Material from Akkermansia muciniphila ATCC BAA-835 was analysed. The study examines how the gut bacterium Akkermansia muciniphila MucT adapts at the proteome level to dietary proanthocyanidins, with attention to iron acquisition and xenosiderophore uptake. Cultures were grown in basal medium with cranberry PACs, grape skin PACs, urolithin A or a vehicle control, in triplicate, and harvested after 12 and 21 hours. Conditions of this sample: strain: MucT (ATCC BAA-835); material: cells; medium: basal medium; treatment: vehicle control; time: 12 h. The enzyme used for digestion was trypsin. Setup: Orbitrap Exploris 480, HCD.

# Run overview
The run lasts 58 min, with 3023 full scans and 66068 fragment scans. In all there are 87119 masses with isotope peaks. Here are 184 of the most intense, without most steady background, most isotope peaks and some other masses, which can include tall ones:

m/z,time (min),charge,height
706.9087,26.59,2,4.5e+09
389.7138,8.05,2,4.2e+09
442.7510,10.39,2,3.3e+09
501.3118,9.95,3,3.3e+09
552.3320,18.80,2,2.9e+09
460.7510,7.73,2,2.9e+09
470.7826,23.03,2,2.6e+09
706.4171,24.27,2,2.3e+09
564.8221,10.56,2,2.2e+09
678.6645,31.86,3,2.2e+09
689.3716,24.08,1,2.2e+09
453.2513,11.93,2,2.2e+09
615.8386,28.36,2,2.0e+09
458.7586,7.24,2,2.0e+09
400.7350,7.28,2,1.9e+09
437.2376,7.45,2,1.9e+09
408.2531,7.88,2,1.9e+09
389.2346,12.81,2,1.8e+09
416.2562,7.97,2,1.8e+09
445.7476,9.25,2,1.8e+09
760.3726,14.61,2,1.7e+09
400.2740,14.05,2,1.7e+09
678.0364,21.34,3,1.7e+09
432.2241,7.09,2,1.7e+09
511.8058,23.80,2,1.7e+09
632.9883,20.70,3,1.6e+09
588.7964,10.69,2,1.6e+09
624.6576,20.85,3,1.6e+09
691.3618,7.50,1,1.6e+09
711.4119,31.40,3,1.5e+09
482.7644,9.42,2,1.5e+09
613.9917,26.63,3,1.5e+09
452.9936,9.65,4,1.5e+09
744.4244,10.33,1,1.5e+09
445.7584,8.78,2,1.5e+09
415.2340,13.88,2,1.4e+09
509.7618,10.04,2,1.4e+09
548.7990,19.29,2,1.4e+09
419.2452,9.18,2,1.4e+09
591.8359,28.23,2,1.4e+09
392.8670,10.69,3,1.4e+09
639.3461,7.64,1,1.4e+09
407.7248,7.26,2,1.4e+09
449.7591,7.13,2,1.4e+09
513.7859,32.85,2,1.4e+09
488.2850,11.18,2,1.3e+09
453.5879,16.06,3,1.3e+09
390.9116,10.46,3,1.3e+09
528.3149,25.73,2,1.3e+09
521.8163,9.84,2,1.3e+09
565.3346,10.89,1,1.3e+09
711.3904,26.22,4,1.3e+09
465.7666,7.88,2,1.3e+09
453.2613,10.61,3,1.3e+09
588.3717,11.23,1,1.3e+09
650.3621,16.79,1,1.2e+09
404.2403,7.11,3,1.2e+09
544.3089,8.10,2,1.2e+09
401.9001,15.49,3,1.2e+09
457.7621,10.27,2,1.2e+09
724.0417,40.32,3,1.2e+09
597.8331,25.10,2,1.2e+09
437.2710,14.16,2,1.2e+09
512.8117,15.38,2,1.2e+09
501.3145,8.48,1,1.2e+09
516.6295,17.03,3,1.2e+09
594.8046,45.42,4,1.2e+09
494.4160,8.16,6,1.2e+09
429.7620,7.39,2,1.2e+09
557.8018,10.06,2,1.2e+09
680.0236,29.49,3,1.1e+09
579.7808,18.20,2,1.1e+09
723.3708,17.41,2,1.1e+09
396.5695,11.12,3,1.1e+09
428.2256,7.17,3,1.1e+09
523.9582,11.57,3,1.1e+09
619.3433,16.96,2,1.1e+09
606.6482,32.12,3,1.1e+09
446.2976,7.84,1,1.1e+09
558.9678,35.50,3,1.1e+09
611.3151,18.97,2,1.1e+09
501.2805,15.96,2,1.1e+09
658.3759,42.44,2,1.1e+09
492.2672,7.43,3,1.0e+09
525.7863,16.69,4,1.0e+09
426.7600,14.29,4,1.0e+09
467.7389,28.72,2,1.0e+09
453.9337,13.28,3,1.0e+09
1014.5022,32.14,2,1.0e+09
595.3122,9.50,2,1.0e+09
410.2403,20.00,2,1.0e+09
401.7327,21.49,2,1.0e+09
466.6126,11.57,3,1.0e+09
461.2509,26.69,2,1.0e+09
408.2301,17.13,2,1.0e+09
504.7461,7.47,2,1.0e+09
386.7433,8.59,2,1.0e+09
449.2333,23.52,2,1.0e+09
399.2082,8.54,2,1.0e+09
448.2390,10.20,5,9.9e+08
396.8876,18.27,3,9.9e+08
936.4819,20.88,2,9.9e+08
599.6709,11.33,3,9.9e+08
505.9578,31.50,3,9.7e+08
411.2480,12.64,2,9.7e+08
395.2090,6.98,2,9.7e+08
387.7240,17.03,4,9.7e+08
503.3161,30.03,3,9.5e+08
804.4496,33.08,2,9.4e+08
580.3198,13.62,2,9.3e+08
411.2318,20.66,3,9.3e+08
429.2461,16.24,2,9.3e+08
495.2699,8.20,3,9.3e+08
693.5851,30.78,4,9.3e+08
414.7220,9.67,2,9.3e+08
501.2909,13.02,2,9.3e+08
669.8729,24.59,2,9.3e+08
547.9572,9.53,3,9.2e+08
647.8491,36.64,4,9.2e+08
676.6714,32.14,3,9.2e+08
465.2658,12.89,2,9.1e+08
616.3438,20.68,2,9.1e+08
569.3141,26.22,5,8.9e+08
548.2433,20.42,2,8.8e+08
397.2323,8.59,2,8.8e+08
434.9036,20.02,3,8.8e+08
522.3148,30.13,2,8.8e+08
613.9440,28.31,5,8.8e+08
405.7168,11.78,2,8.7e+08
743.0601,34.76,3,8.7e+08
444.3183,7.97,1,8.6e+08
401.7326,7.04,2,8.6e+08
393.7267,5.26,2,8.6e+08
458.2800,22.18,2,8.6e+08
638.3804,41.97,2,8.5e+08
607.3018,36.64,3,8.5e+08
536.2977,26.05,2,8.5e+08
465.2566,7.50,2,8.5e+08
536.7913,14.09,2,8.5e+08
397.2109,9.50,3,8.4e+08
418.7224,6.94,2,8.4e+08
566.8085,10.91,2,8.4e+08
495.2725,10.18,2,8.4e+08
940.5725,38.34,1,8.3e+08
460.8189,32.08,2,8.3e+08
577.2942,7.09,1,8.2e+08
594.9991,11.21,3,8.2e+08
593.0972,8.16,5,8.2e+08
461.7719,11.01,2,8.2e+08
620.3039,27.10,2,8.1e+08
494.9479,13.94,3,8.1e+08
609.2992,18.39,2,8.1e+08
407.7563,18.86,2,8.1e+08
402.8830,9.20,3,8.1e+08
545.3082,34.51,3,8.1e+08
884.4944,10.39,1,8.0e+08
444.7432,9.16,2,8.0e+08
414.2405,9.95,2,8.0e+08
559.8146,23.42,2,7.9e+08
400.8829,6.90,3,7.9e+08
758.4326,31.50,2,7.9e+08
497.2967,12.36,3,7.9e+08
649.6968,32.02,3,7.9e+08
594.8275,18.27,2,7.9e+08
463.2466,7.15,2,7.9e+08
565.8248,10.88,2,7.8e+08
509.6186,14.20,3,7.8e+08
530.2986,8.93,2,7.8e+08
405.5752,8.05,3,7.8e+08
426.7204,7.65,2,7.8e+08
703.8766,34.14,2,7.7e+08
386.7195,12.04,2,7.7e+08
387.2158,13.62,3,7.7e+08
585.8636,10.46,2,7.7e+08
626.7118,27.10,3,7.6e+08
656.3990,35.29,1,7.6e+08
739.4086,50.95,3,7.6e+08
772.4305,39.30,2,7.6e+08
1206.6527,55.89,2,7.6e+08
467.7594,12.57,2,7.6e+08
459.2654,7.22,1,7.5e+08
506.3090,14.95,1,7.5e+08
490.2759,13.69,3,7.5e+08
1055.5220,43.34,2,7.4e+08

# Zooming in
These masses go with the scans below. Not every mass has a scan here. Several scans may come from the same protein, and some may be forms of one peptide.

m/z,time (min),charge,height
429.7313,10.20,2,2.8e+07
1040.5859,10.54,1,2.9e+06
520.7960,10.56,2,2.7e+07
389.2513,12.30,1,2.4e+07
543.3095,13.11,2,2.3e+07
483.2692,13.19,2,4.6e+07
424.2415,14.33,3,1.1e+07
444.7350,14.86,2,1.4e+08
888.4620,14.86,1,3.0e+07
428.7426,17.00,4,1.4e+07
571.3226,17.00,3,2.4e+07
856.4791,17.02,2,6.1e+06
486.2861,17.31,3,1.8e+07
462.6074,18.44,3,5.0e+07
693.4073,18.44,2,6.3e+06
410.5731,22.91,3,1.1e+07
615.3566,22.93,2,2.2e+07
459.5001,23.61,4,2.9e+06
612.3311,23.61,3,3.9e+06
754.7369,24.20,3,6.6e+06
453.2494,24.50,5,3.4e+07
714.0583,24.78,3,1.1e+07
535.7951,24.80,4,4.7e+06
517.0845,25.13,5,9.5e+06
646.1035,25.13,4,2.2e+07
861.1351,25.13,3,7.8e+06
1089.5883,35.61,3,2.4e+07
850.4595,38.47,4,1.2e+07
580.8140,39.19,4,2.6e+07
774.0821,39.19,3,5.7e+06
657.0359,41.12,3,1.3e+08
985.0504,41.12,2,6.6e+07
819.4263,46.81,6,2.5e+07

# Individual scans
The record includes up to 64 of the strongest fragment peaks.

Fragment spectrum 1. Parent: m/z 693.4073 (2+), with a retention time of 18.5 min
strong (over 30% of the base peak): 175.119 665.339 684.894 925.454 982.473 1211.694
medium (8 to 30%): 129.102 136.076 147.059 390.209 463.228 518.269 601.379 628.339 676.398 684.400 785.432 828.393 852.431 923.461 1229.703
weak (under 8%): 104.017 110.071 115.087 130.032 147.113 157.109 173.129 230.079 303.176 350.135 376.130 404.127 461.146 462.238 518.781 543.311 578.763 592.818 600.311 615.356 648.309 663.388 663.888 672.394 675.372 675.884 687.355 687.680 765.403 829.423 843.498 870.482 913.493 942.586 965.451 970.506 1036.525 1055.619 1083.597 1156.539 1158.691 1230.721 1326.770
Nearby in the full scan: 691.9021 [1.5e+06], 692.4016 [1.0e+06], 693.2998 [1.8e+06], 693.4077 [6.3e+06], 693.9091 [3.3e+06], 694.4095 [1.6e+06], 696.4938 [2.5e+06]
Assignments:
157.11,y1-H2O
175.12,y1
543.31,b5
601.38,y5
615.36,y11++
684.40,precursor-H2O++
684.89,precursor-NH3++
785.43,b7
843.50,y7
913.49,b8
970.51,b9
1083.60,b10
1211.69,b11
1229.70,y11
Potential peptides:
#1 RACIVLEQGLKR [near certain, 99%]
From: Pseudouridine synthase (Amuc_0242, B2UMD6)

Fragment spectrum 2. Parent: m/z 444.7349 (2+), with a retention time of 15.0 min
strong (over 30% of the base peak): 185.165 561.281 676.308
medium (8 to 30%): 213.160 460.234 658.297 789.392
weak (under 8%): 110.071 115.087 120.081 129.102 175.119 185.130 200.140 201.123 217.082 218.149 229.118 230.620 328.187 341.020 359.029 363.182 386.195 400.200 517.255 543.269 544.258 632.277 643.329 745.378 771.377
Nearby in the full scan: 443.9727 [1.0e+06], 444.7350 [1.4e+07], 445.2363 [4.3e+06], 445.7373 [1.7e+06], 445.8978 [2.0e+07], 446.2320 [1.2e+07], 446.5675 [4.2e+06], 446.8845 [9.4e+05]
Assignments:
175.12,y1
185.17,a2
201.12,internal-ID-CO
213.16,b2
217.08,internal-DT
229.12,internal-ID
230.62,y4++
328.19,b3
363.18,y3
386.20,y7-H2O++
460.23,y4
543.27,y5-H2O
544.26,y5-NH3
561.28,y5
658.30,y6-H2O
676.31,y6
771.38,y7-H2O
789.39,y7
Potential peptides:
#1 VIDTPGMR [near certain, 99%]
From: Pseudouridine synthase (Amuc_0242, B2UMD6)

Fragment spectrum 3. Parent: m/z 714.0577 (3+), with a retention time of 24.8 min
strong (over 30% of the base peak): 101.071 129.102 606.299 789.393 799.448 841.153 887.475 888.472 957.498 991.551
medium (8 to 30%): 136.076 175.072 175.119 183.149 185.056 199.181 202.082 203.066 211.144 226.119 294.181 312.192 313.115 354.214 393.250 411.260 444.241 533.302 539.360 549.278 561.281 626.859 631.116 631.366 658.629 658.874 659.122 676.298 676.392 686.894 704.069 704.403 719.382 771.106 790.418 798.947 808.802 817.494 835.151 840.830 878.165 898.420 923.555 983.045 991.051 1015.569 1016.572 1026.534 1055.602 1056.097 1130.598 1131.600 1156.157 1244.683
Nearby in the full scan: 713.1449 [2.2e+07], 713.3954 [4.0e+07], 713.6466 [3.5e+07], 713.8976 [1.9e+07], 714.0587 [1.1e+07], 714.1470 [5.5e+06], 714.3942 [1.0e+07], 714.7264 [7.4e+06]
Against scan 2, this peptide measures about 1251.70 Da heavier. Shared peaks include scan 2's y1, y5, y6 and y7.
Assignments:
175.12,y1
199.18,a2
354.21,b7-H2O++
561.28,y5
626.86,b12++
676.30,y6
676.39,b13++
789.39,y7
888.47,y8
957.50,y18++
1016.57,y9
Potential peptides:
#1 LIGEGRVEVNGKVIDTPGMR [very likely, 90%]
From: Pseudouridine synthase (Amuc_0242, B2UMD6)
Another precursor seems to contribute: DSQPLTVKPSSLPQKLDKPALGPNYR, 4+, precursor 713.14. Ions: b2 203.07, y4 549.28, y5 606.30, y6 719.38, y7 790.42, y8 887.48, y9 1015.57, y10 1130.60

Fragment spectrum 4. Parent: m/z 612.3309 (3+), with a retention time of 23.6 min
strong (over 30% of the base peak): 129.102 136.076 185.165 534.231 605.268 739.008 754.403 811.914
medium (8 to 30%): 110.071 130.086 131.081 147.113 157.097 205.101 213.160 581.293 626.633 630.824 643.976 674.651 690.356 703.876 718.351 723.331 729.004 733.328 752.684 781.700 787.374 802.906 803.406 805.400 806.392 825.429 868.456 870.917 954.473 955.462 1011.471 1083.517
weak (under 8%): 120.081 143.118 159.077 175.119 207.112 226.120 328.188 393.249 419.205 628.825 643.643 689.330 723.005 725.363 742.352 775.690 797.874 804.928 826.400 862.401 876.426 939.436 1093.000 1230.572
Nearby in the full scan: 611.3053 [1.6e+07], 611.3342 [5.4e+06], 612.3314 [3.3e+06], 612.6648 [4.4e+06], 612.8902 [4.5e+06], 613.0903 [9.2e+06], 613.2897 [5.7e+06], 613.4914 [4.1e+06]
Against scan 2, this peptide measures about 946.52 Da heavier. Shared peaks include scan 2's b2 and b3. Moved by the same mass, divided by the ion's charge: that scan's y4++ to 703.88 (y12++ here).
Assignments:
120.08,immonium F
129.10,y1-H2O
130.09,y1-NH3
147.11,y1
185.17,a2
213.16,b2
328.19,b3
393.25,y3
703.88,y12++
754.40,y13++
802.91,y14-H2O++
803.41,y14-NH3++
811.91,y14++
868.46,y15++
Potential peptides:
#1 VIDTPGMRVTEKDFVK [very likely, 90%]
From: Pseudouridine synthase (Amuc_0242, B2UMD6)
Another precursor seems to contribute: RFDDALSAYGSHEGAASNKEEMLRYDK, 5+, precursor 612.89. Ions: b3 419.21, b4 534.23, b5 605.27, b6 718.35, y6 825.43, b8 876.43, y7 954.47, y8 1083.52

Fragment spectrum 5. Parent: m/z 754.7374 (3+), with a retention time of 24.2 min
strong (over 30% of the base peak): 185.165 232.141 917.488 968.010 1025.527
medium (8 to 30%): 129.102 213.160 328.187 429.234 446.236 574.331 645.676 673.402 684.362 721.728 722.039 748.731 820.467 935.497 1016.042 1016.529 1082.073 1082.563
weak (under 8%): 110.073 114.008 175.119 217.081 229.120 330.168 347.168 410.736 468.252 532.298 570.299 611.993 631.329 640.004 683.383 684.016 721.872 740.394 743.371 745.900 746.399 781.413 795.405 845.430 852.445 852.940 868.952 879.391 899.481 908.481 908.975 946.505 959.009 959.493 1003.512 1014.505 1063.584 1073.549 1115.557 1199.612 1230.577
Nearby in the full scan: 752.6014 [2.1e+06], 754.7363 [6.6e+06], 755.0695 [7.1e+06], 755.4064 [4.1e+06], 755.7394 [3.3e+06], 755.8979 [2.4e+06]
Against scan 4, the neutral mass is about 427.22 Da heavier. The peaks in common include that scan's b2 and b3. Shifted by that mass, divided by the ion's charge: scan 4's y1 to 574.33 (y5 here), y3 to 820.47 (y7 here), y12++ to 917.49 (y16++ here), y13++ to 968.01 (y17++ here), y14++ to 1025.53 (y18++ here).
Assignments:
175.12,y1
185.17,a2
213.16,b2
217.08,internal-DT
229.12,internal-ID
232.14,y2
328.19,b3
330.17,internal-IDT
347.17,y3
410.74,y7++
429.23,b4
446.24,y4
468.25,y8++
532.30,y9++
574.33,y5
645.68,y17+++
673.40,y6
684.02,y18+++
721.87,b13++
748.73,precursor-H2O+++
795.41,b14++
820.47,y7
852.45,b8-H2O
868.95,y15++
908.48,y16-H2O++
908.98,y16-H2O++ isotope
917.49,y16++
935.50,y8
959.01,y17-H2O++
959.49,y17-NH3++
968.01,y17++
1016.04,b18++
1016.53,y18-H2O++
1025.53,y18++
1063.58,y9
1073.55,y19-NH3++
1082.07,y19++
1199.61,b11
Potential peptides:
#1 VIDTPGMRVTEKDFVKVDGR [near certain, 99%]
From: Pseudouridine synthase (Amuc_0242, B2UMD6)

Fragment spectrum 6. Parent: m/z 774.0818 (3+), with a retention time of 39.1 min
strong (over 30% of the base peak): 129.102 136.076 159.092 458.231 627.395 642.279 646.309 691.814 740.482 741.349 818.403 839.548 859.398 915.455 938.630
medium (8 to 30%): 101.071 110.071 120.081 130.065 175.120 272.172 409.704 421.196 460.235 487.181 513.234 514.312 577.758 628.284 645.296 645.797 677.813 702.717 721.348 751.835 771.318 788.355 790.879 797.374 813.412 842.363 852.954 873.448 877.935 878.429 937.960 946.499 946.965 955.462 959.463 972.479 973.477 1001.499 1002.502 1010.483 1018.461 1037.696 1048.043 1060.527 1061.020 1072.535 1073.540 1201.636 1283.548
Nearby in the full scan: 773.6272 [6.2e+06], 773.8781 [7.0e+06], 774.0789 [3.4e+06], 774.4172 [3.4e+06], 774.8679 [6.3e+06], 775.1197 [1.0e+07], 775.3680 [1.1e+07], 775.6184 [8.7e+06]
Assignments:
110.07,immonium H
175.12,y1
272.17,y2
513.23,b9++
514.31,y4
577.76,b10++
627.40,y5
642.28,b11++
691.81,b12++
702.72,y18+++
740.48,y6
741.35,b13++
790.88,b14++
797.37,b7
839.55,y7
1037.70,y9
1283.55,b11
Potential peptides:
#1 VDGRHMTPMEEVVVLLNKPR [near certain, 99%]
From: Pseudouridine synthase (Amuc_0242, B2UMD6)
Another precursor seems to contribute: QTGRSEEAITTYENYFKAQNLWGMPR, 4+, precursor 773.38. Ions: y4 460.24, b7 788.36, b8 859.40, b9 972.48, y8 1001.50, y9 1072.54

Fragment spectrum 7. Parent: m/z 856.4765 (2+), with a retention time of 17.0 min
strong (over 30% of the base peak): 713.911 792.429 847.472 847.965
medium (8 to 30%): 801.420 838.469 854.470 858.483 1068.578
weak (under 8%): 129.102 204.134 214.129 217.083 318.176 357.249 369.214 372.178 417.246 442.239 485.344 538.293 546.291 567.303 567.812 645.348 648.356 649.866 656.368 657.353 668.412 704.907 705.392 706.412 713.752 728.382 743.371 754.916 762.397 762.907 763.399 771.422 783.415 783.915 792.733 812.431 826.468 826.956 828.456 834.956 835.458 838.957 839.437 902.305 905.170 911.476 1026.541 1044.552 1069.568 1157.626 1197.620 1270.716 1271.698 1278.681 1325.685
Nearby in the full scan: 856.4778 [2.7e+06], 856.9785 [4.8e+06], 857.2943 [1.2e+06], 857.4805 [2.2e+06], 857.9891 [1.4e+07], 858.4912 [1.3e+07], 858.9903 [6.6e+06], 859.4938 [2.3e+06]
Assignments:
129.10,y1-H2O
204.13,y2
214.13,internal-GR
318.18,y3
417.25,y4
442.24,b4
538.29,b5-NH3
546.29,y5
645.35,y6
648.36,b12++
668.41,b6
704.91,y13-H2O++
705.39,y13-NH3++
713.91,y13++
754.92,b14++
762.91,y14-NH3++
771.42,y14++
783.42,b15++
783.92,b15++ isotope
847.47,precursor-H2O++
847.97,precursor-NH3++
854.47,b8
858.48,y8
1026.54,y10-H2O
1044.55,y10
1157.63,y11
1270.72,y12
1278.68,b12-NH3
Potential peptides:
#1 VADRLIGEGRVEVNGK [near certain, 99%]
From: Pseudouridine synthase (Amuc_0242, B2UMD6)
Another precursor seems to contribute: SVSLQEPAVPQSGREK, 2+, precursor 856.45. Ions: y7 801.42, y10 1068.58, y11 1197.62, y12 1325.69

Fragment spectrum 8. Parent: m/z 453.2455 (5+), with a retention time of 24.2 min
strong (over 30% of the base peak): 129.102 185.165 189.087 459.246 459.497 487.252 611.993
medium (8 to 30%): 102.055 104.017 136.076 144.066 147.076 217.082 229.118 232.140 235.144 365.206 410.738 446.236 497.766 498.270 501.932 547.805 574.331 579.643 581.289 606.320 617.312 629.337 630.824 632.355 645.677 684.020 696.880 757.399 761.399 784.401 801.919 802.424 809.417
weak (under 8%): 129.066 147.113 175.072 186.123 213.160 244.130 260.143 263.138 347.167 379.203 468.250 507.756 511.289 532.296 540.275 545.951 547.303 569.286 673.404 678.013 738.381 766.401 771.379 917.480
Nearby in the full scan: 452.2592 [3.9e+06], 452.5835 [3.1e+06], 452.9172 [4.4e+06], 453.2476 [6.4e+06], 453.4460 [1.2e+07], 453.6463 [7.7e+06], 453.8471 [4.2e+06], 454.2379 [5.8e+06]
Same neutral mass as scan 5, at another charge and at about the same time. Recurring here: scan 5's y5, y6, y7++, y8++, y9++, y16++, y17+++ and y18+++.
Assignments:
102.06,immonium E
185.17,a2
189.09,internal-DT-CO
213.16,b2
217.08,internal-DT
229.12,internal-ID
232.14,y2
244.13,internal-KD
347.17,y3
410.74,y7++
446.24,y4
459.25,y8-H2O++
468.25,y8++
532.30,y9++
574.33,y5
579.64,y15+++
606.32,b16+++
611.99,y16+++
645.68,y17+++
673.40,y6
684.02,y18+++
696.88,y12++
917.48,y16++
Potential peptides:
#1 VIDTPGMRVTEKDFVKVDGR [near certain, 99%]
From: Pseudouridine synthase (Amuc_0242, B2UMD6)

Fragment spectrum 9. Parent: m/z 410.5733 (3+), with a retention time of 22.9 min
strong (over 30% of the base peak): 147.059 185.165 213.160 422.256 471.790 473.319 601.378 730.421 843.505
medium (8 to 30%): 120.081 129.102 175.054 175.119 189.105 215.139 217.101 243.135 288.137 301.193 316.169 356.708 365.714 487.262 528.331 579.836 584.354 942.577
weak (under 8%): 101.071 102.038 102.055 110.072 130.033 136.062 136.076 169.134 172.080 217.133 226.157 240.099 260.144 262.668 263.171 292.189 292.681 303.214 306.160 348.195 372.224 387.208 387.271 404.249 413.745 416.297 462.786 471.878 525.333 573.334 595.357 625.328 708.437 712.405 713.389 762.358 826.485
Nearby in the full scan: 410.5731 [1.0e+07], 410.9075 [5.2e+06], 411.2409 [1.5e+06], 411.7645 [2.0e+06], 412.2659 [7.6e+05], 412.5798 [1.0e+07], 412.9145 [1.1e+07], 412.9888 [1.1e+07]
Relative to scan 1, the neutral mass is about 156.10 Da lighter. Recurring here: that scan's y1, y5 and y7. Shifted by that mass: scan 1's b5 to 387.21 (b4 here).
Assignments:
101.07,immonium Q
102.06,immonium E
147.06,a2
175.05,b2
175.12,y1
185.17,internal-IV-CO
189.11,internal-CI-CO
213.16,internal-IV
215.14,internal-LE-CO
217.10,internal-CI
243.14,internal-LE
260.14,a3
288.14,b3
292.68,y5-NH3++
301.19,y5++
303.21,y2
316.17,internal-CIV
356.71,y6-H2O++
365.71,y6++
387.21,b4
413.75,y7-NH3++
416.30,y3
422.26,y7++
462.79,y8-H2O++
471.79,y8++
473.32,y4
528.33,y9++
579.84,y10++
584.35,y5-NH3
601.38,y5
712.41,y6-H2O
713.39,y6-NH3
730.42,y6
826.49,y7-NH3
843.51,y7
942.58,y8
Potential peptides:
#1 ACIVLEQGLKR [near certain, 99%]
From: Pseudouridine synthase (Amuc_0242, B2UMD6)

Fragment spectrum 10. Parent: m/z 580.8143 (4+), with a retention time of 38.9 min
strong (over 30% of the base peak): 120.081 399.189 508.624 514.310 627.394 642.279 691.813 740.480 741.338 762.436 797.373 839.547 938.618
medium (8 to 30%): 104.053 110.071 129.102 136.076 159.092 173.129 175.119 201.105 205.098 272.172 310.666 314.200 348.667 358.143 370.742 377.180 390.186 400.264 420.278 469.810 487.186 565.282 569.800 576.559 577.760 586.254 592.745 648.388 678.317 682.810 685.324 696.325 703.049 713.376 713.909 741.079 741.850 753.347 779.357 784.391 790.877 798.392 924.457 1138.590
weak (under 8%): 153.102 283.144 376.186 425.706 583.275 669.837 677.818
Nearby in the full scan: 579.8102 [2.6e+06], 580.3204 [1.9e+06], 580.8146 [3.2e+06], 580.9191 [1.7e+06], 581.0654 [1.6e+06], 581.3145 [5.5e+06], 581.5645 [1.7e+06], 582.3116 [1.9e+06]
The same neutral mass as scan 6, in a different charge state and at about the same time. Recurring here: that scan's b13++, b14++, y1, y2, y4, y5, y6 and y7.
Assignments:
104.05,immonium M
110.07,immonium H
175.12,y1
272.17,y2
283.14,b5++
314.20,y5++
348.67,b6++
358.14,internal-PME
370.74,y6++
390.19,b7-H2O++
399.19,b7++
400.26,y3
420.28,y7++
469.81,y8++
487.19,internal-PMEE
508.62,y13+++
514.31,y4
565.28,b5
576.56,precursor-NH3++++
577.76,b10++
586.25,internal-PMEEV
627.39,y5
642.28,b11++
648.39,y11++
678.32,b6-H2O
682.81,b12-H2O++
685.32,internal-PMEEVV
691.81,b12++
696.33,b6
713.91,y12++
740.48,y6
741.34,b13++
762.44,y13++
779.36,b7-H2O
790.88,b14++
797.37,b7
839.55,y7
938.62,y8
Potential peptides:
#1 VDGRHMTPMEEVVVLLNKPR [near certain, 99%]
From: Pseudouridine synthase (Amuc_0242, B2UMD6)

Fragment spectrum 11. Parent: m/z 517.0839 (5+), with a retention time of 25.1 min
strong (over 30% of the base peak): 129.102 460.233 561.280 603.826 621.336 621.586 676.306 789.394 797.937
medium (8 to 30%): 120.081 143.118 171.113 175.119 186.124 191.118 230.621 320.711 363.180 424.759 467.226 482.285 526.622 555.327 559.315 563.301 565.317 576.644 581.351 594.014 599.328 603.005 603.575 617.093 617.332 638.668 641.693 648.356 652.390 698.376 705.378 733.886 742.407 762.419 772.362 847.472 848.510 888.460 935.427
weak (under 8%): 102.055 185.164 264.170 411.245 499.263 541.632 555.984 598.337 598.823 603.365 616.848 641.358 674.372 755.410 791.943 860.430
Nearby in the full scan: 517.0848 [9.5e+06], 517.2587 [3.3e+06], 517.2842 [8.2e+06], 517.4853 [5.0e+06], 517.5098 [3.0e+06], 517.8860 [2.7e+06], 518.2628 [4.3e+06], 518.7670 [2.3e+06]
Against scan 3, the neutral mass is about 441.23 Da heavier. The peaks in common include scan 3's y1, y5, y6, y7 and y8. Moved by the same mass, divided by the ion's charge: that scan's b12++ to 847.47 (b16++ here).
Assignments:
102.06,immonium E
143.12,a2
171.11,b2
175.12,y1
230.62,y4++
363.18,y3
460.23,y4
555.33,b5
561.28,y5
565.32,b16+++
576.64,y16+++
598.34,b17+++
638.67,y18+++
648.36,b12++
674.37,b19+++
676.31,y6
772.36,y7-NH3
789.39,y7
847.47,b16++
888.46,y8
Potential peptides:
#1 VADRLIGEGRVEVNGKVIDTPGMR [near certain, 98%]
From: Pseudouridine synthase (Amuc_0242, B2UMD6)
Another precursor seems to contribute: AFEEHSPSGFEPVAVAVHR, 4+, precursor 517.26. Ions: y3 411.25, y4 482.29, y5 581.35, y6 652.39, y8 848.51

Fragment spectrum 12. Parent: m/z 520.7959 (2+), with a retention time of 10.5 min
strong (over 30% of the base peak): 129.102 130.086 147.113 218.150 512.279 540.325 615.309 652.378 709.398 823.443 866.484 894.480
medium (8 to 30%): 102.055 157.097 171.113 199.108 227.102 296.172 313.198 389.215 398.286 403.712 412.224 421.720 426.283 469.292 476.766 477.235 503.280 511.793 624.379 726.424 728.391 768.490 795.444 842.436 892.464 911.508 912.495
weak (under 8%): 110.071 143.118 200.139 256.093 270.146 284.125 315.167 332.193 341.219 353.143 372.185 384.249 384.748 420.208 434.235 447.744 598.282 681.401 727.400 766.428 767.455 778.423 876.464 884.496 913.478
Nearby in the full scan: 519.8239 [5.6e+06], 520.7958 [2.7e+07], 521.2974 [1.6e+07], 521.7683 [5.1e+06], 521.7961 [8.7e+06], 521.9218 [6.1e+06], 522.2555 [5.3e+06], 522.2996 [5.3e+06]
Assignments:
102.06,immonium E
129.10,a2
130.09,y1-NH3
147.11,y1
157.10,b2
199.11,internal-PE-CO
200.14,y2-H2O
218.15,y2
227.10,internal-PE
284.13,internal-PEG
296.17,b3-NH3
313.20,b3
315.17,y3-NH3
332.19,y3
372.19,y4-NH3
389.22,y4
398.29,a4
403.71,b8-NH3++
412.22,b8++
426.28,b4
434.24,y8-NH3++
447.74,b9++
511.79,precursor-H2O++
512.28,precursor-NH3++
598.28,y6-NH3
615.31,y6
624.38,a6
652.38,b6
681.40,a7
709.40,b7
728.39,y7
795.44,a8
823.44,b8
866.48,y8-H2O
876.46,b9-H2O
884.50,y8
894.48,b9
Potential peptides:
#1 GVRIPEGNAK [near certain, 99%]
From: Pseudouridine synthase (Amuc_0242, B2UMD6)

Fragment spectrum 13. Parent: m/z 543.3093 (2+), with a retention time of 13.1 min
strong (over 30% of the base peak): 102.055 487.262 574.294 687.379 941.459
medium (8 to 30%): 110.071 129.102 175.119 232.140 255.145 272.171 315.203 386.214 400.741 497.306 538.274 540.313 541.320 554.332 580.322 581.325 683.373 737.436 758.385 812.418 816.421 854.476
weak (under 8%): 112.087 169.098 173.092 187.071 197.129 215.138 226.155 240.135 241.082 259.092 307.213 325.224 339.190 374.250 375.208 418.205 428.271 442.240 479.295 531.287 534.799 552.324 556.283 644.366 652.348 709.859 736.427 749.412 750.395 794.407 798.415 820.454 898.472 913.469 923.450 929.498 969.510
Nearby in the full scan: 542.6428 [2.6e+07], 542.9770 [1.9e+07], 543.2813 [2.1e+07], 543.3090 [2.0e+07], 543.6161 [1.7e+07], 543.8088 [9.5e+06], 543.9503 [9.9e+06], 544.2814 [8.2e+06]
Relative to scan 7, this peptide measures about 626.33 Da lighter. Shared peaks include scan 7's b4 and b8. Moved by the same mass, divided by the ion's charge: that scan's y11 to 531.29 (y5 here), y13++ to 400.74 (y7++ here).
Assignments:
102.06,immonium E
112.09,immonium R-NH3
175.12,y1
232.14,y2
400.74,y7++
418.21,y4
442.24,b4
531.29,y5
534.80,precursor-NH3++
644.37,y6
854.48,b8
898.47,y8-NH3
969.51,y9-NH3
Potential peptides:
#1 VADRLIGEGR [very likely, 90%]
From: Pseudouridine synthase (Amuc_0242, B2UMD6)
Another precursor seems to contribute: KPVTAGEEELSTNPR, 3+, precursor 543.28. Ions: b2 226.16, y2 272.17, b3 325.22, y3 386.21, y4 487.26, b5 497.31, b6 554.33, y5 574.29, b7 683.37, y6 687.38, b8 812.42, y7 816.42, b9 941.46

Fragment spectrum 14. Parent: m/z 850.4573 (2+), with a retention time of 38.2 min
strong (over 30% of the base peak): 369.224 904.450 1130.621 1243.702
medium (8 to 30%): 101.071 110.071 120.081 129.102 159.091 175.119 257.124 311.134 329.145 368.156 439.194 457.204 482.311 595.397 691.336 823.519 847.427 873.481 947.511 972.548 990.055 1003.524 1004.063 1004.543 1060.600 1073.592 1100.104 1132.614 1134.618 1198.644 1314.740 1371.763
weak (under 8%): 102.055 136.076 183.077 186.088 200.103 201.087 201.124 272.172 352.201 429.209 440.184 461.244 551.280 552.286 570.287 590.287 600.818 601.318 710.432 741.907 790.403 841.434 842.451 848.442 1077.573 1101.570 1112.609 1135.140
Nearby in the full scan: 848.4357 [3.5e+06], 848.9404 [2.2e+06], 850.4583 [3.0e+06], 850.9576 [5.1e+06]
Assignments:
101.07,immonium Q
102.06,a1
136.08,immonium Y
175.12,y1
183.08,b2-H2O
186.09,internal-QG
200.10,internal-AQ
201.09,b2
201.12,internal-TV
257.12,internal-AQG
272.17,y2
311.13,b3-H2O
329.15,b3
352.20,y3-NH3
368.16,b4-H2O
369.22,y3
429.21,a5
439.19,b5-H2O
457.20,b5
482.31,y4
570.29,b6
595.40,y5
741.91,y14-NH3++
873.48,y7
972.55,y8
1073.59,y9
1112.61,y10-H2O
1130.62,y10
1243.70,y11
1314.74,y12
1371.76,y13
Potential peptides:
#1 EAQGAIGTVYDLLPPR [near certain, 99%]
From: Pseudouridine synthase (Amuc_0242, B2UMD6)
Another precursor seems to contribute: MGKGKGAVEGWVAVVRPGNILFEVGGVTESQAR, 4+, precursor 850.46. Ions: y4 461.24, y5 590.29, y6 691.34, y7 790.40, y8 847.43, y9 904.45

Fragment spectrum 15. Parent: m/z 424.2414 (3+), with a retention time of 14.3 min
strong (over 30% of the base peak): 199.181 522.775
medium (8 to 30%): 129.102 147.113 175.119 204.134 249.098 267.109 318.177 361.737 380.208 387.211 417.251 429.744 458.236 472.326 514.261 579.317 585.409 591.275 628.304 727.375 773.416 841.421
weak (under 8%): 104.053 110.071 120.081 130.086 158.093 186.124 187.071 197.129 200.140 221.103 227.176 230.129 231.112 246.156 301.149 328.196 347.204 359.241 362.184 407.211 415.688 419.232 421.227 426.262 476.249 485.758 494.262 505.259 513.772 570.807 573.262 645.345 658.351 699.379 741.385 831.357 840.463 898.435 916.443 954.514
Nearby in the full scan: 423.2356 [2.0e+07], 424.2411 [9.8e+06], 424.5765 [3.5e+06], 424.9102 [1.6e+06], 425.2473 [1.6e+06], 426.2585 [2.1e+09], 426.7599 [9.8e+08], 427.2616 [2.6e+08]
Relative to scan 7, the neutral mass is about 441.24 Da lighter. Recurring here: scan 7's y2 and y3. Moved by the same mass: scan 7's b6 to 227.18 (b2 here).
Assignments:
129.10,y1-H2O
130.09,y1-NH3
147.11,y1
186.12,y2-H2O
187.07,internal-GE
199.18,a2
204.13,y2
227.18,b2
301.15,y3-NH3
318.18,y3
419.23,b8-NH3++
421.23,y8-NH3++
429.74,y8++
494.26,y9++
513.77,y10-H2O++
514.26,y10-NH3++
522.78,y10++
570.81,y11-NH3++
579.32,y11++
840.46,y8-H2O
Potential peptides:
#1 LIGEGRVEVNGK [near certain, 99%]
From: Pseudouridine synthase (Amuc_0242, B2UMD6)

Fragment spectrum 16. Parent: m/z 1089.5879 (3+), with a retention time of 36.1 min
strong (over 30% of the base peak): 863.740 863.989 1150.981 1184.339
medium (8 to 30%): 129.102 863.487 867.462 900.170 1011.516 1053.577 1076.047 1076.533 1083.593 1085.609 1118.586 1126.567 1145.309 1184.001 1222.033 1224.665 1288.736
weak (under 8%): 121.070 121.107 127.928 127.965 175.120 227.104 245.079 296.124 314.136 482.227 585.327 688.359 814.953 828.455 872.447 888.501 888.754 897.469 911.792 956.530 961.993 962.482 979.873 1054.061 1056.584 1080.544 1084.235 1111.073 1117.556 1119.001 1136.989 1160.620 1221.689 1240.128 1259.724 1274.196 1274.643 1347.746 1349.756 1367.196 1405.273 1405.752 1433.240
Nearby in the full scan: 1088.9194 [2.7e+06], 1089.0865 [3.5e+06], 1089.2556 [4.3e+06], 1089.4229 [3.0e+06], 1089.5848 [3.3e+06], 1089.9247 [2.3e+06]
Assignments:
175.12,y1
872.45,b15++
979.87,y25+++
1053.58,y18++
1083.59,precursor-H2O+++
1111.07,y19++
1160.62,y20++
1224.67,y21++
1274.20,y22++
1347.75,y23++
1405.27,y24++
Potential peptides:
#1 VTEKDFVKVDGRHMTPMEEVVVLLNKPR [very likely, 90%]
From: Pseudouridine synthase (Amuc_0242, B2UMD6)

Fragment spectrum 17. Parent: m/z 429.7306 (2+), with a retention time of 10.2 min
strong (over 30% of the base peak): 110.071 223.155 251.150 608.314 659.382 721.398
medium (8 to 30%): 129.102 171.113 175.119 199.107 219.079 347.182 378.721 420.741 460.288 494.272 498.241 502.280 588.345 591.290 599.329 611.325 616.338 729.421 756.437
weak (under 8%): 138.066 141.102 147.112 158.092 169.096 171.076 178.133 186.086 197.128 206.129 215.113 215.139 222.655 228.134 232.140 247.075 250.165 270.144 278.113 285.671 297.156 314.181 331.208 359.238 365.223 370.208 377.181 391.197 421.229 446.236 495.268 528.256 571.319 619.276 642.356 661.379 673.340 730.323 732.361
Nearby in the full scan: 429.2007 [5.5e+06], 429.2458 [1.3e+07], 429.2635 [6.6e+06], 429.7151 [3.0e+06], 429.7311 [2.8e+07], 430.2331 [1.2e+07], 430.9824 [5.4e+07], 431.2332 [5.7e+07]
Assignments:
110.07,immonium H
158.09,y1-NH3
175.12,y1
215.11,y2-NH3
223.16,a2
228.13,internal-LN
232.14,y2
251.15,b2
278.11,internal-NY
314.18,y3-NH3
331.21,y3
347.18,b3-H2O
377.18,internal-NYV
391.20,internal-LNY
494.27,y4
528.26,b4
591.29,y5-NH3
608.31,y5
721.40,y6
Potential peptides:
#1 HLNYVGR [very likely, 90%]
From: Pseudouridine synthase (Amuc_0242, B2UMD6)
Another precursor seems to contribute: TPAQTALR, 2+, precursor 429.25. Ions: b2 199.11, b3 270.14, y3 359.24, y4 460.29, y5 588.35, y6 659.38, y7 756.44

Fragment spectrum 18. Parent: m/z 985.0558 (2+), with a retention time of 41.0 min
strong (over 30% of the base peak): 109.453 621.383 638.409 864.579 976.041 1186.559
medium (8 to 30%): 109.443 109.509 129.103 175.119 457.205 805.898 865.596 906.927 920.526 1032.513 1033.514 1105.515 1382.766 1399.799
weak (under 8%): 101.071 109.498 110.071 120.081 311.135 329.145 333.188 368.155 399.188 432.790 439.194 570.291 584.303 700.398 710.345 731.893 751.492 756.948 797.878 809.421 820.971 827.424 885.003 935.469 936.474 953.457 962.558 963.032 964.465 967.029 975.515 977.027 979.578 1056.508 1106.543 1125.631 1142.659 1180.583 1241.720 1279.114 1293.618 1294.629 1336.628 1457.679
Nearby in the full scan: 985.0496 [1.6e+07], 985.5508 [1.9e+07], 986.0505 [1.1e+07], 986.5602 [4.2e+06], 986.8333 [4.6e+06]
Compared with scan 14, the neutral mass is about 269.20 Da heavier. The peaks in common include scan 14's b3, b5, b6 and y1. Moved by the same mass: scan 14's y3 to 638.41 (y5 here), y4 to 751.49 (y6 here), y5 to 864.58 (y7 here), y7 to 1142.66 (y9 here), y8 to 1241.72 (y10 here).
Assignments:
101.07,immonium Q
175.12,y1
311.14,b3-H2O
329.15,b3
368.16,b4-H2O
439.19,b5-H2O
457.21,b5
570.29,b6
621.38,y10++
638.41,y5
700.40,y12++
710.35,b8-H2O
751.49,y6
756.95,y13++
809.42,b9-H2O
820.97,y15++
827.42,b9
864.58,y7
885.00,y16++
920.53,y17++
976.04,precursor-H2O++
1105.52,b11
1125.63,y9-NH3
1142.66,y9
1241.72,y10
1382.77,y12-NH3
1399.80,y12
Potential peptides:
#1 EAQGAIGTVYDLLPPRLR [very likely, 90%]
From: Pseudouridine synthase (Amuc_0242, B2UMD6)

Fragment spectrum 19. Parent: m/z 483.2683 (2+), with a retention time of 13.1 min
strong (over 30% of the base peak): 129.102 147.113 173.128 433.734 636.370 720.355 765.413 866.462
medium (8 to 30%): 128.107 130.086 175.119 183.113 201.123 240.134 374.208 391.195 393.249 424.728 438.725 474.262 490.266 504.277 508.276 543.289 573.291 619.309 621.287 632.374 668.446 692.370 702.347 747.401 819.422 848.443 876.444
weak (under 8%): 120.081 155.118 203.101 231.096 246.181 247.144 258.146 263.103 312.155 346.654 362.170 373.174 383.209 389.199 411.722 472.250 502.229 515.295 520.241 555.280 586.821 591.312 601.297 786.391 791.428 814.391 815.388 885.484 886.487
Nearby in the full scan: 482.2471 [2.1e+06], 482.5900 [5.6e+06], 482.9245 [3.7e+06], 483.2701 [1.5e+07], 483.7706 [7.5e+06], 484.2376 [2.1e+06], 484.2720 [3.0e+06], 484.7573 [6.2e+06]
Against scan 4, this peptide measures about 869.45 Da lighter. The peaks in common include scan 4's y1 and y3. Moved by the same mass, divided by the ion's charge: scan 4's y15++ to 433.73 (y7++ here).
Assignments:
120.08,immonium F
129.10,y1-H2O
130.09,y1-NH3
147.11,y1
173.13,a2
183.11,b2-H2O
201.12,b2
203.10,internal-TE-CO
231.10,internal-TE
240.13,internal-EK-H2O
246.18,y2
247.14,internal-FV
258.15,internal-EK
263.10,internal-DF
312.16,b3-H2O
362.17,internal-DFV
373.17,internal-EKD
374.21,y6-H2O++
383.21,y6++
391.20,internal-KDF
393.25,y3
424.73,y7-H2O++
433.73,y7++
474.26,precursor-H2O++
490.27,y4-H2O
508.28,y4
520.24,internal-EKDF
555.28,b5-H2O
573.29,b5
636.37,y5
702.35,b6-H2O
720.36,b6
747.40,y6-H2O
765.41,y6
791.43,a7
819.42,b7
848.44,y7-H2O
866.46,y7
Potential peptides:
#1 VTEKDFVK [near certain, 99%]
From: Pseudouridine synthase (Amuc_0242, B2UMD6)

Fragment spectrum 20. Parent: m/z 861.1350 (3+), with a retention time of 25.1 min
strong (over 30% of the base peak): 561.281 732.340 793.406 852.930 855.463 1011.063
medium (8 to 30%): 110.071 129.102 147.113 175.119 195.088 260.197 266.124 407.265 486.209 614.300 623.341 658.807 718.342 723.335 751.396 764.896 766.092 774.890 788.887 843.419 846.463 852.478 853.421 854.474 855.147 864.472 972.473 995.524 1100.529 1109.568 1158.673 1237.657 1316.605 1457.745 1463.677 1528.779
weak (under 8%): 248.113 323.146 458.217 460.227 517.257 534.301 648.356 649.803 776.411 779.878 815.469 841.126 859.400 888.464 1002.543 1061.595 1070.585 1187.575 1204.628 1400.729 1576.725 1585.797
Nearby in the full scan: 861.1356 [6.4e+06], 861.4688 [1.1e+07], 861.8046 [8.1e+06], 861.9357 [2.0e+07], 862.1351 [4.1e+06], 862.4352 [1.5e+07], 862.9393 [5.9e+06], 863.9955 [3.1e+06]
The same neutral mass as scan 11, in a different charge state and at about the same time. Shared peaks include that scan's b12++, y1, y4, y5 and y8.
Assignments:
175.12,y1
460.23,y4
534.30,b10++
561.28,y5
648.36,b12++
766.09,y21+++
854.47,b8
855.46,precursor-NH3+++
864.47,y16++
888.46,y8
1002.54,b19-NH3++
1011.06,b19++
1061.60,b20++
1070.59,y20++
Potential peptides:
#1 VADRLIGEGRVEVNGKVIDTPGMR [very likely, 90%]
From: Pseudouridine synthase (Amuc_0242, B2UMD6)
Another precursor seems to contribute: HGAGYKNMLQSEFIK, 2+, precursor 861.93. Ions: y1 147.11, b2 195.09, y2 260.20, b3 266.12, b4 323.15, y3 407.27, b5 486.21, y5 623.34, y6 751.40, b9 972.47, y8 995.52, b10 1100.53, y9 1109.57, y10 1237.66, b12 1316.61, y11 1400.73, y12 1457.75, b13 1463.68, y13 1528.78, y14 1585.80

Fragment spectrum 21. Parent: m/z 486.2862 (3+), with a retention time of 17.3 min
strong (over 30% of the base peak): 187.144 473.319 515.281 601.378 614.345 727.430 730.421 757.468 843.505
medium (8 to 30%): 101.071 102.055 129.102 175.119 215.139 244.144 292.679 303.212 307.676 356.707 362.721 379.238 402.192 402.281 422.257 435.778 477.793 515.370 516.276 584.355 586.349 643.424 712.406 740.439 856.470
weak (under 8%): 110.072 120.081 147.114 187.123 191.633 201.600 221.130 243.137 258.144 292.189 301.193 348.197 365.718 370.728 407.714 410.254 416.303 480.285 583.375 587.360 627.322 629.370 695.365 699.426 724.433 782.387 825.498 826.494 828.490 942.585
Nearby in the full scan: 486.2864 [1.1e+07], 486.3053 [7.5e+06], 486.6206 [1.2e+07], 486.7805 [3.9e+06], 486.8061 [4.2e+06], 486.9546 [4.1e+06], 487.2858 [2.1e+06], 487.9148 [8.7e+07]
Against scan 1, the neutral mass is about 71.04 Da heavier. Recurring here: that scan's y1, y5 and y7. Moved by the same mass: that scan's b5 to 614.35, b7 to 856.47.
Assignments:
101.07,immonium Q
102.06,immonium E
175.12,y1
201.60,b3++
215.14,internal-LE-CO
243.14,internal-LE
258.14,b4++
292.68,y5-NH3++
301.19,y5++
303.21,y2
307.68,b5++
356.71,y6-H2O++
365.72,y6++
402.19,b3
416.30,y3
422.26,y7++
473.32,y4
480.29,precursor-H2O+++
515.28,b4
584.36,y5-NH3
586.35,a5
601.38,y5
614.35,b5
712.41,y6-H2O
727.43,b6
730.42,y6
825.50,y7-H2O
843.51,y7
856.47,b7
Potential peptides:
#1 RAC[Propionamide]IVLEQGLKR [likely, 70%]
From: Pseudouridine synthase (Amuc_0242, B2UMD6), if the peptide is right

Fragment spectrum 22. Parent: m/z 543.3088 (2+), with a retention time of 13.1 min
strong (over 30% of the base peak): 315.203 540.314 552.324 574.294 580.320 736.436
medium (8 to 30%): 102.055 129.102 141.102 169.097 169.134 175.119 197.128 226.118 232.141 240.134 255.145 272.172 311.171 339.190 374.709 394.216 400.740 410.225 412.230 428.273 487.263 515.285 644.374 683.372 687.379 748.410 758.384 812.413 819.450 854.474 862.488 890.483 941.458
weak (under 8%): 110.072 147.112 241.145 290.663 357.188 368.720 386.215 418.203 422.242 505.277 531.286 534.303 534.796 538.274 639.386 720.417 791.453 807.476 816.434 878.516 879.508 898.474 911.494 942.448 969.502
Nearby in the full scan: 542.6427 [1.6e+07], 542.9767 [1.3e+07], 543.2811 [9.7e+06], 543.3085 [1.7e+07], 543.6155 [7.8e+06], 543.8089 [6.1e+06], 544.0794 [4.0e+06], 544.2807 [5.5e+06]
The same precursor as scan 13 and at about the same time. Shared peaks include that scan's b8, y1, y2, y4, y5, y6 and y7++.
Assignments:
102.06,immonium E
175.12,y1
232.14,y2
400.74,y7++
418.20,y4
531.29,y5
534.30,precursor-H2O++
534.80,precursor-NH3++
644.37,y6
854.47,b8
898.47,y8-NH3
911.49,b9
969.50,y9-NH3
Potential peptides:
#1 VADRLIGEGR [very likely, 90%]
From: Pseudouridine synthase (Amuc_0242, B2UMD6)
Another precursor seems to contribute: RAPSPAPAAAPVPQPAK, 3+, precursor 542.64. Ions: y1 147.11, y3 315.20, b4 412.23, y5 540.31, b6 580.32, y6 639.39, y7 736.44, b8 748.41, y8 807.48, b9 819.45, b10 890.48

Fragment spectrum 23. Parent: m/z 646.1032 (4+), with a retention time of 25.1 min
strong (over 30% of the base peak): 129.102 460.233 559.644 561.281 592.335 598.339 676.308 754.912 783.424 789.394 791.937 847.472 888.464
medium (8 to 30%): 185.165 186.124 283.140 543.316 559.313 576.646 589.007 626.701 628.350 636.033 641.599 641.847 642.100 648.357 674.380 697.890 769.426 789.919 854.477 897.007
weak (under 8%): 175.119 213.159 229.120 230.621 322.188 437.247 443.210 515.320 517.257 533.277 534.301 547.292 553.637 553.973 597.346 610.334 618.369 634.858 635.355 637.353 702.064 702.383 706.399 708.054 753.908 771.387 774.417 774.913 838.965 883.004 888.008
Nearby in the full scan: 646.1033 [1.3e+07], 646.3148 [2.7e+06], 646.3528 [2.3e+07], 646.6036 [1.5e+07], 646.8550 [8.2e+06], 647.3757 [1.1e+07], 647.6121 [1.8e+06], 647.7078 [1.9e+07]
The same neutral mass as scan 20, in a different charge state and at about the same time. Recurring here: that scan's b8, b10++, b12++, y1, y4, y5 and y8.
Assignments:
175.12,y1
185.17,internal-VI-CO
186.12,internal-GK
213.16,internal-VI
229.12,internal-VE
230.62,y4++
443.21,y4-NH3
460.23,y4
534.30,b10++
561.28,y5
576.65,y16+++
598.34,b17+++
636.03,b18+++
641.60,precursor-H2O++++
641.85,precursor-NH3++++
642.10,precursor-NH3++++ isotope
648.36,b12++
674.38,b19+++
676.31,y6
697.89,b13++
708.05,b20+++
754.91,b14++
771.39,y7-H2O
774.42,b15-H2O++
774.91,b15-NH3++
783.42,b15++
789.39,y7
838.97,b16-NH3++
847.47,b16++
854.48,b8
888.01,b17-H2O++
888.46,y8
897.01,b17++
Potential peptides:
#1 VADRLIGEGRVEVNGKVIDTPGMR [near certain, 99%]
From: Pseudouridine synthase (Amuc_0242, B2UMD6)

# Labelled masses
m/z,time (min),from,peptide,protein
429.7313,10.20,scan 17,HLNYVGR,Pseudouridine synthase (B2UMD6)
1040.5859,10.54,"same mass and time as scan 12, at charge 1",GVRIPEGNAK,Pseudouridine synthase (B2UMD6)
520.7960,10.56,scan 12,GVRIPEGNAK,Pseudouridine synthase (B2UMD6)
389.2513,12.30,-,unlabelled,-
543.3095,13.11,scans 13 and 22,VADRLIGEGR,Pseudouridine synthase (B2UMD6)
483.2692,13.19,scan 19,VTEKDFVK,Pseudouridine synthase (B2UMD6)
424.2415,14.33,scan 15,LIGEGRVEVNGK,Pseudouridine synthase (B2UMD6)
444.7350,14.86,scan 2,VIDTPGMR,Pseudouridine synthase (B2UMD6)
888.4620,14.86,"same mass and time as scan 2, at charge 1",VIDTPGMR,Pseudouridine synthase (B2UMD6)
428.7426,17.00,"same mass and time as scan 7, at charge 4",VADRLIGEGRVEVNGK,Pseudouridine synthase (B2UMD6)
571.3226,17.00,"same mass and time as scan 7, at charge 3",VADRLIGEGRVEVNGK,Pseudouridine synthase (B2UMD6)
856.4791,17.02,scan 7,VADRLIGEGRVEVNGK,Pseudouridine synthase (B2UMD6)
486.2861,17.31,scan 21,RAC[Propionamide]IVLEQGLKR (uncertain),"Pseudouridine synthase (B2UMD6), if the peptide is right"
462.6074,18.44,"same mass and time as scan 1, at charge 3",RACIVLEQGLKR,Pseudouridine synthase (B2UMD6)
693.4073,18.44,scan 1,RACIVLEQGLKR,Pseudouridine synthase (B2UMD6)
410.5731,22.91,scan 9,ACIVLEQGLKR,Pseudouridine synthase (B2UMD6)
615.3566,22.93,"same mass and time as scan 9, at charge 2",ACIVLEQGLKR,Pseudouridine synthase (B2UMD6)
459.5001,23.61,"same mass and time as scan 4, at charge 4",VIDTPGMRVTEKDFVK,Pseudouridine synthase (B2UMD6)
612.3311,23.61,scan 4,VIDTPGMRVTEKDFVK,Pseudouridine synthase (B2UMD6)
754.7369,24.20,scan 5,VIDTPGMRVTEKDFVKVDGR,Pseudouridine synthase (B2UMD6)
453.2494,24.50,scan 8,VIDTPGMRVTEKDFVKVDGR,Pseudouridine synthase (B2UMD6)
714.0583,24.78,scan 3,LIGEGRVEVNGKVIDTPGMR,Pseudouridine synthase (B2UMD6)
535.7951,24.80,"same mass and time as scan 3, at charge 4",LIGEGRVEVNGKVIDTPGMR,Pseudouridine synthase (B2UMD6)
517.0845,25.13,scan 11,VADRLIGEGRVEVNGKVIDTPGMR,Pseudouridine synthase (B2UMD6)
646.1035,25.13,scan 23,VADRLIGEGRVEVNGKVIDTPGMR,Pseudouridine synthase (B2UMD6)
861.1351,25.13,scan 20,VADRLIGEGRVEVNGKVIDTPGMR,Pseudouridine synthase (B2UMD6)
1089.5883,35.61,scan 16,VTEKDFVKVDGRHMTPMEEVVVLLNKPR,Pseudouridine synthase (B2UMD6)
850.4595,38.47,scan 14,EAQGAIGTVYDLLPPR,Pseudouridine synthase (B2UMD6)
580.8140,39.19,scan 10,VDGRHMTPMEEVVVLLNKPR,Pseudouridine synthase (B2UMD6)
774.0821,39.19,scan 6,VDGRHMTPMEEVVVLLNKPR,Pseudouridine synthase (B2UMD6)
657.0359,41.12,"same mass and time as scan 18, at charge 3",EAQGAIGTVYDLLPPRLR,Pseudouridine synthase (B2UMD6)
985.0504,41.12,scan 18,EAQGAIGTVYDLLPPRLR,Pseudouridine synthase (B2UMD6)
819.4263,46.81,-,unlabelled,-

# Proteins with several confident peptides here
- Scans 1, 2, 3, 4, 5, 6, 7, 8, 9, 10, 11, 12, 13, 14, 15, 16, 17, 18, 19, 20, 22 and 23: 17 peptides of Pseudouridine synthase (Amuc_0242, B2UMD6). These scans cover residues 30-81, 88-112, 163-172 and 183-194 of its 467 residues. Scan 21 may belong here too.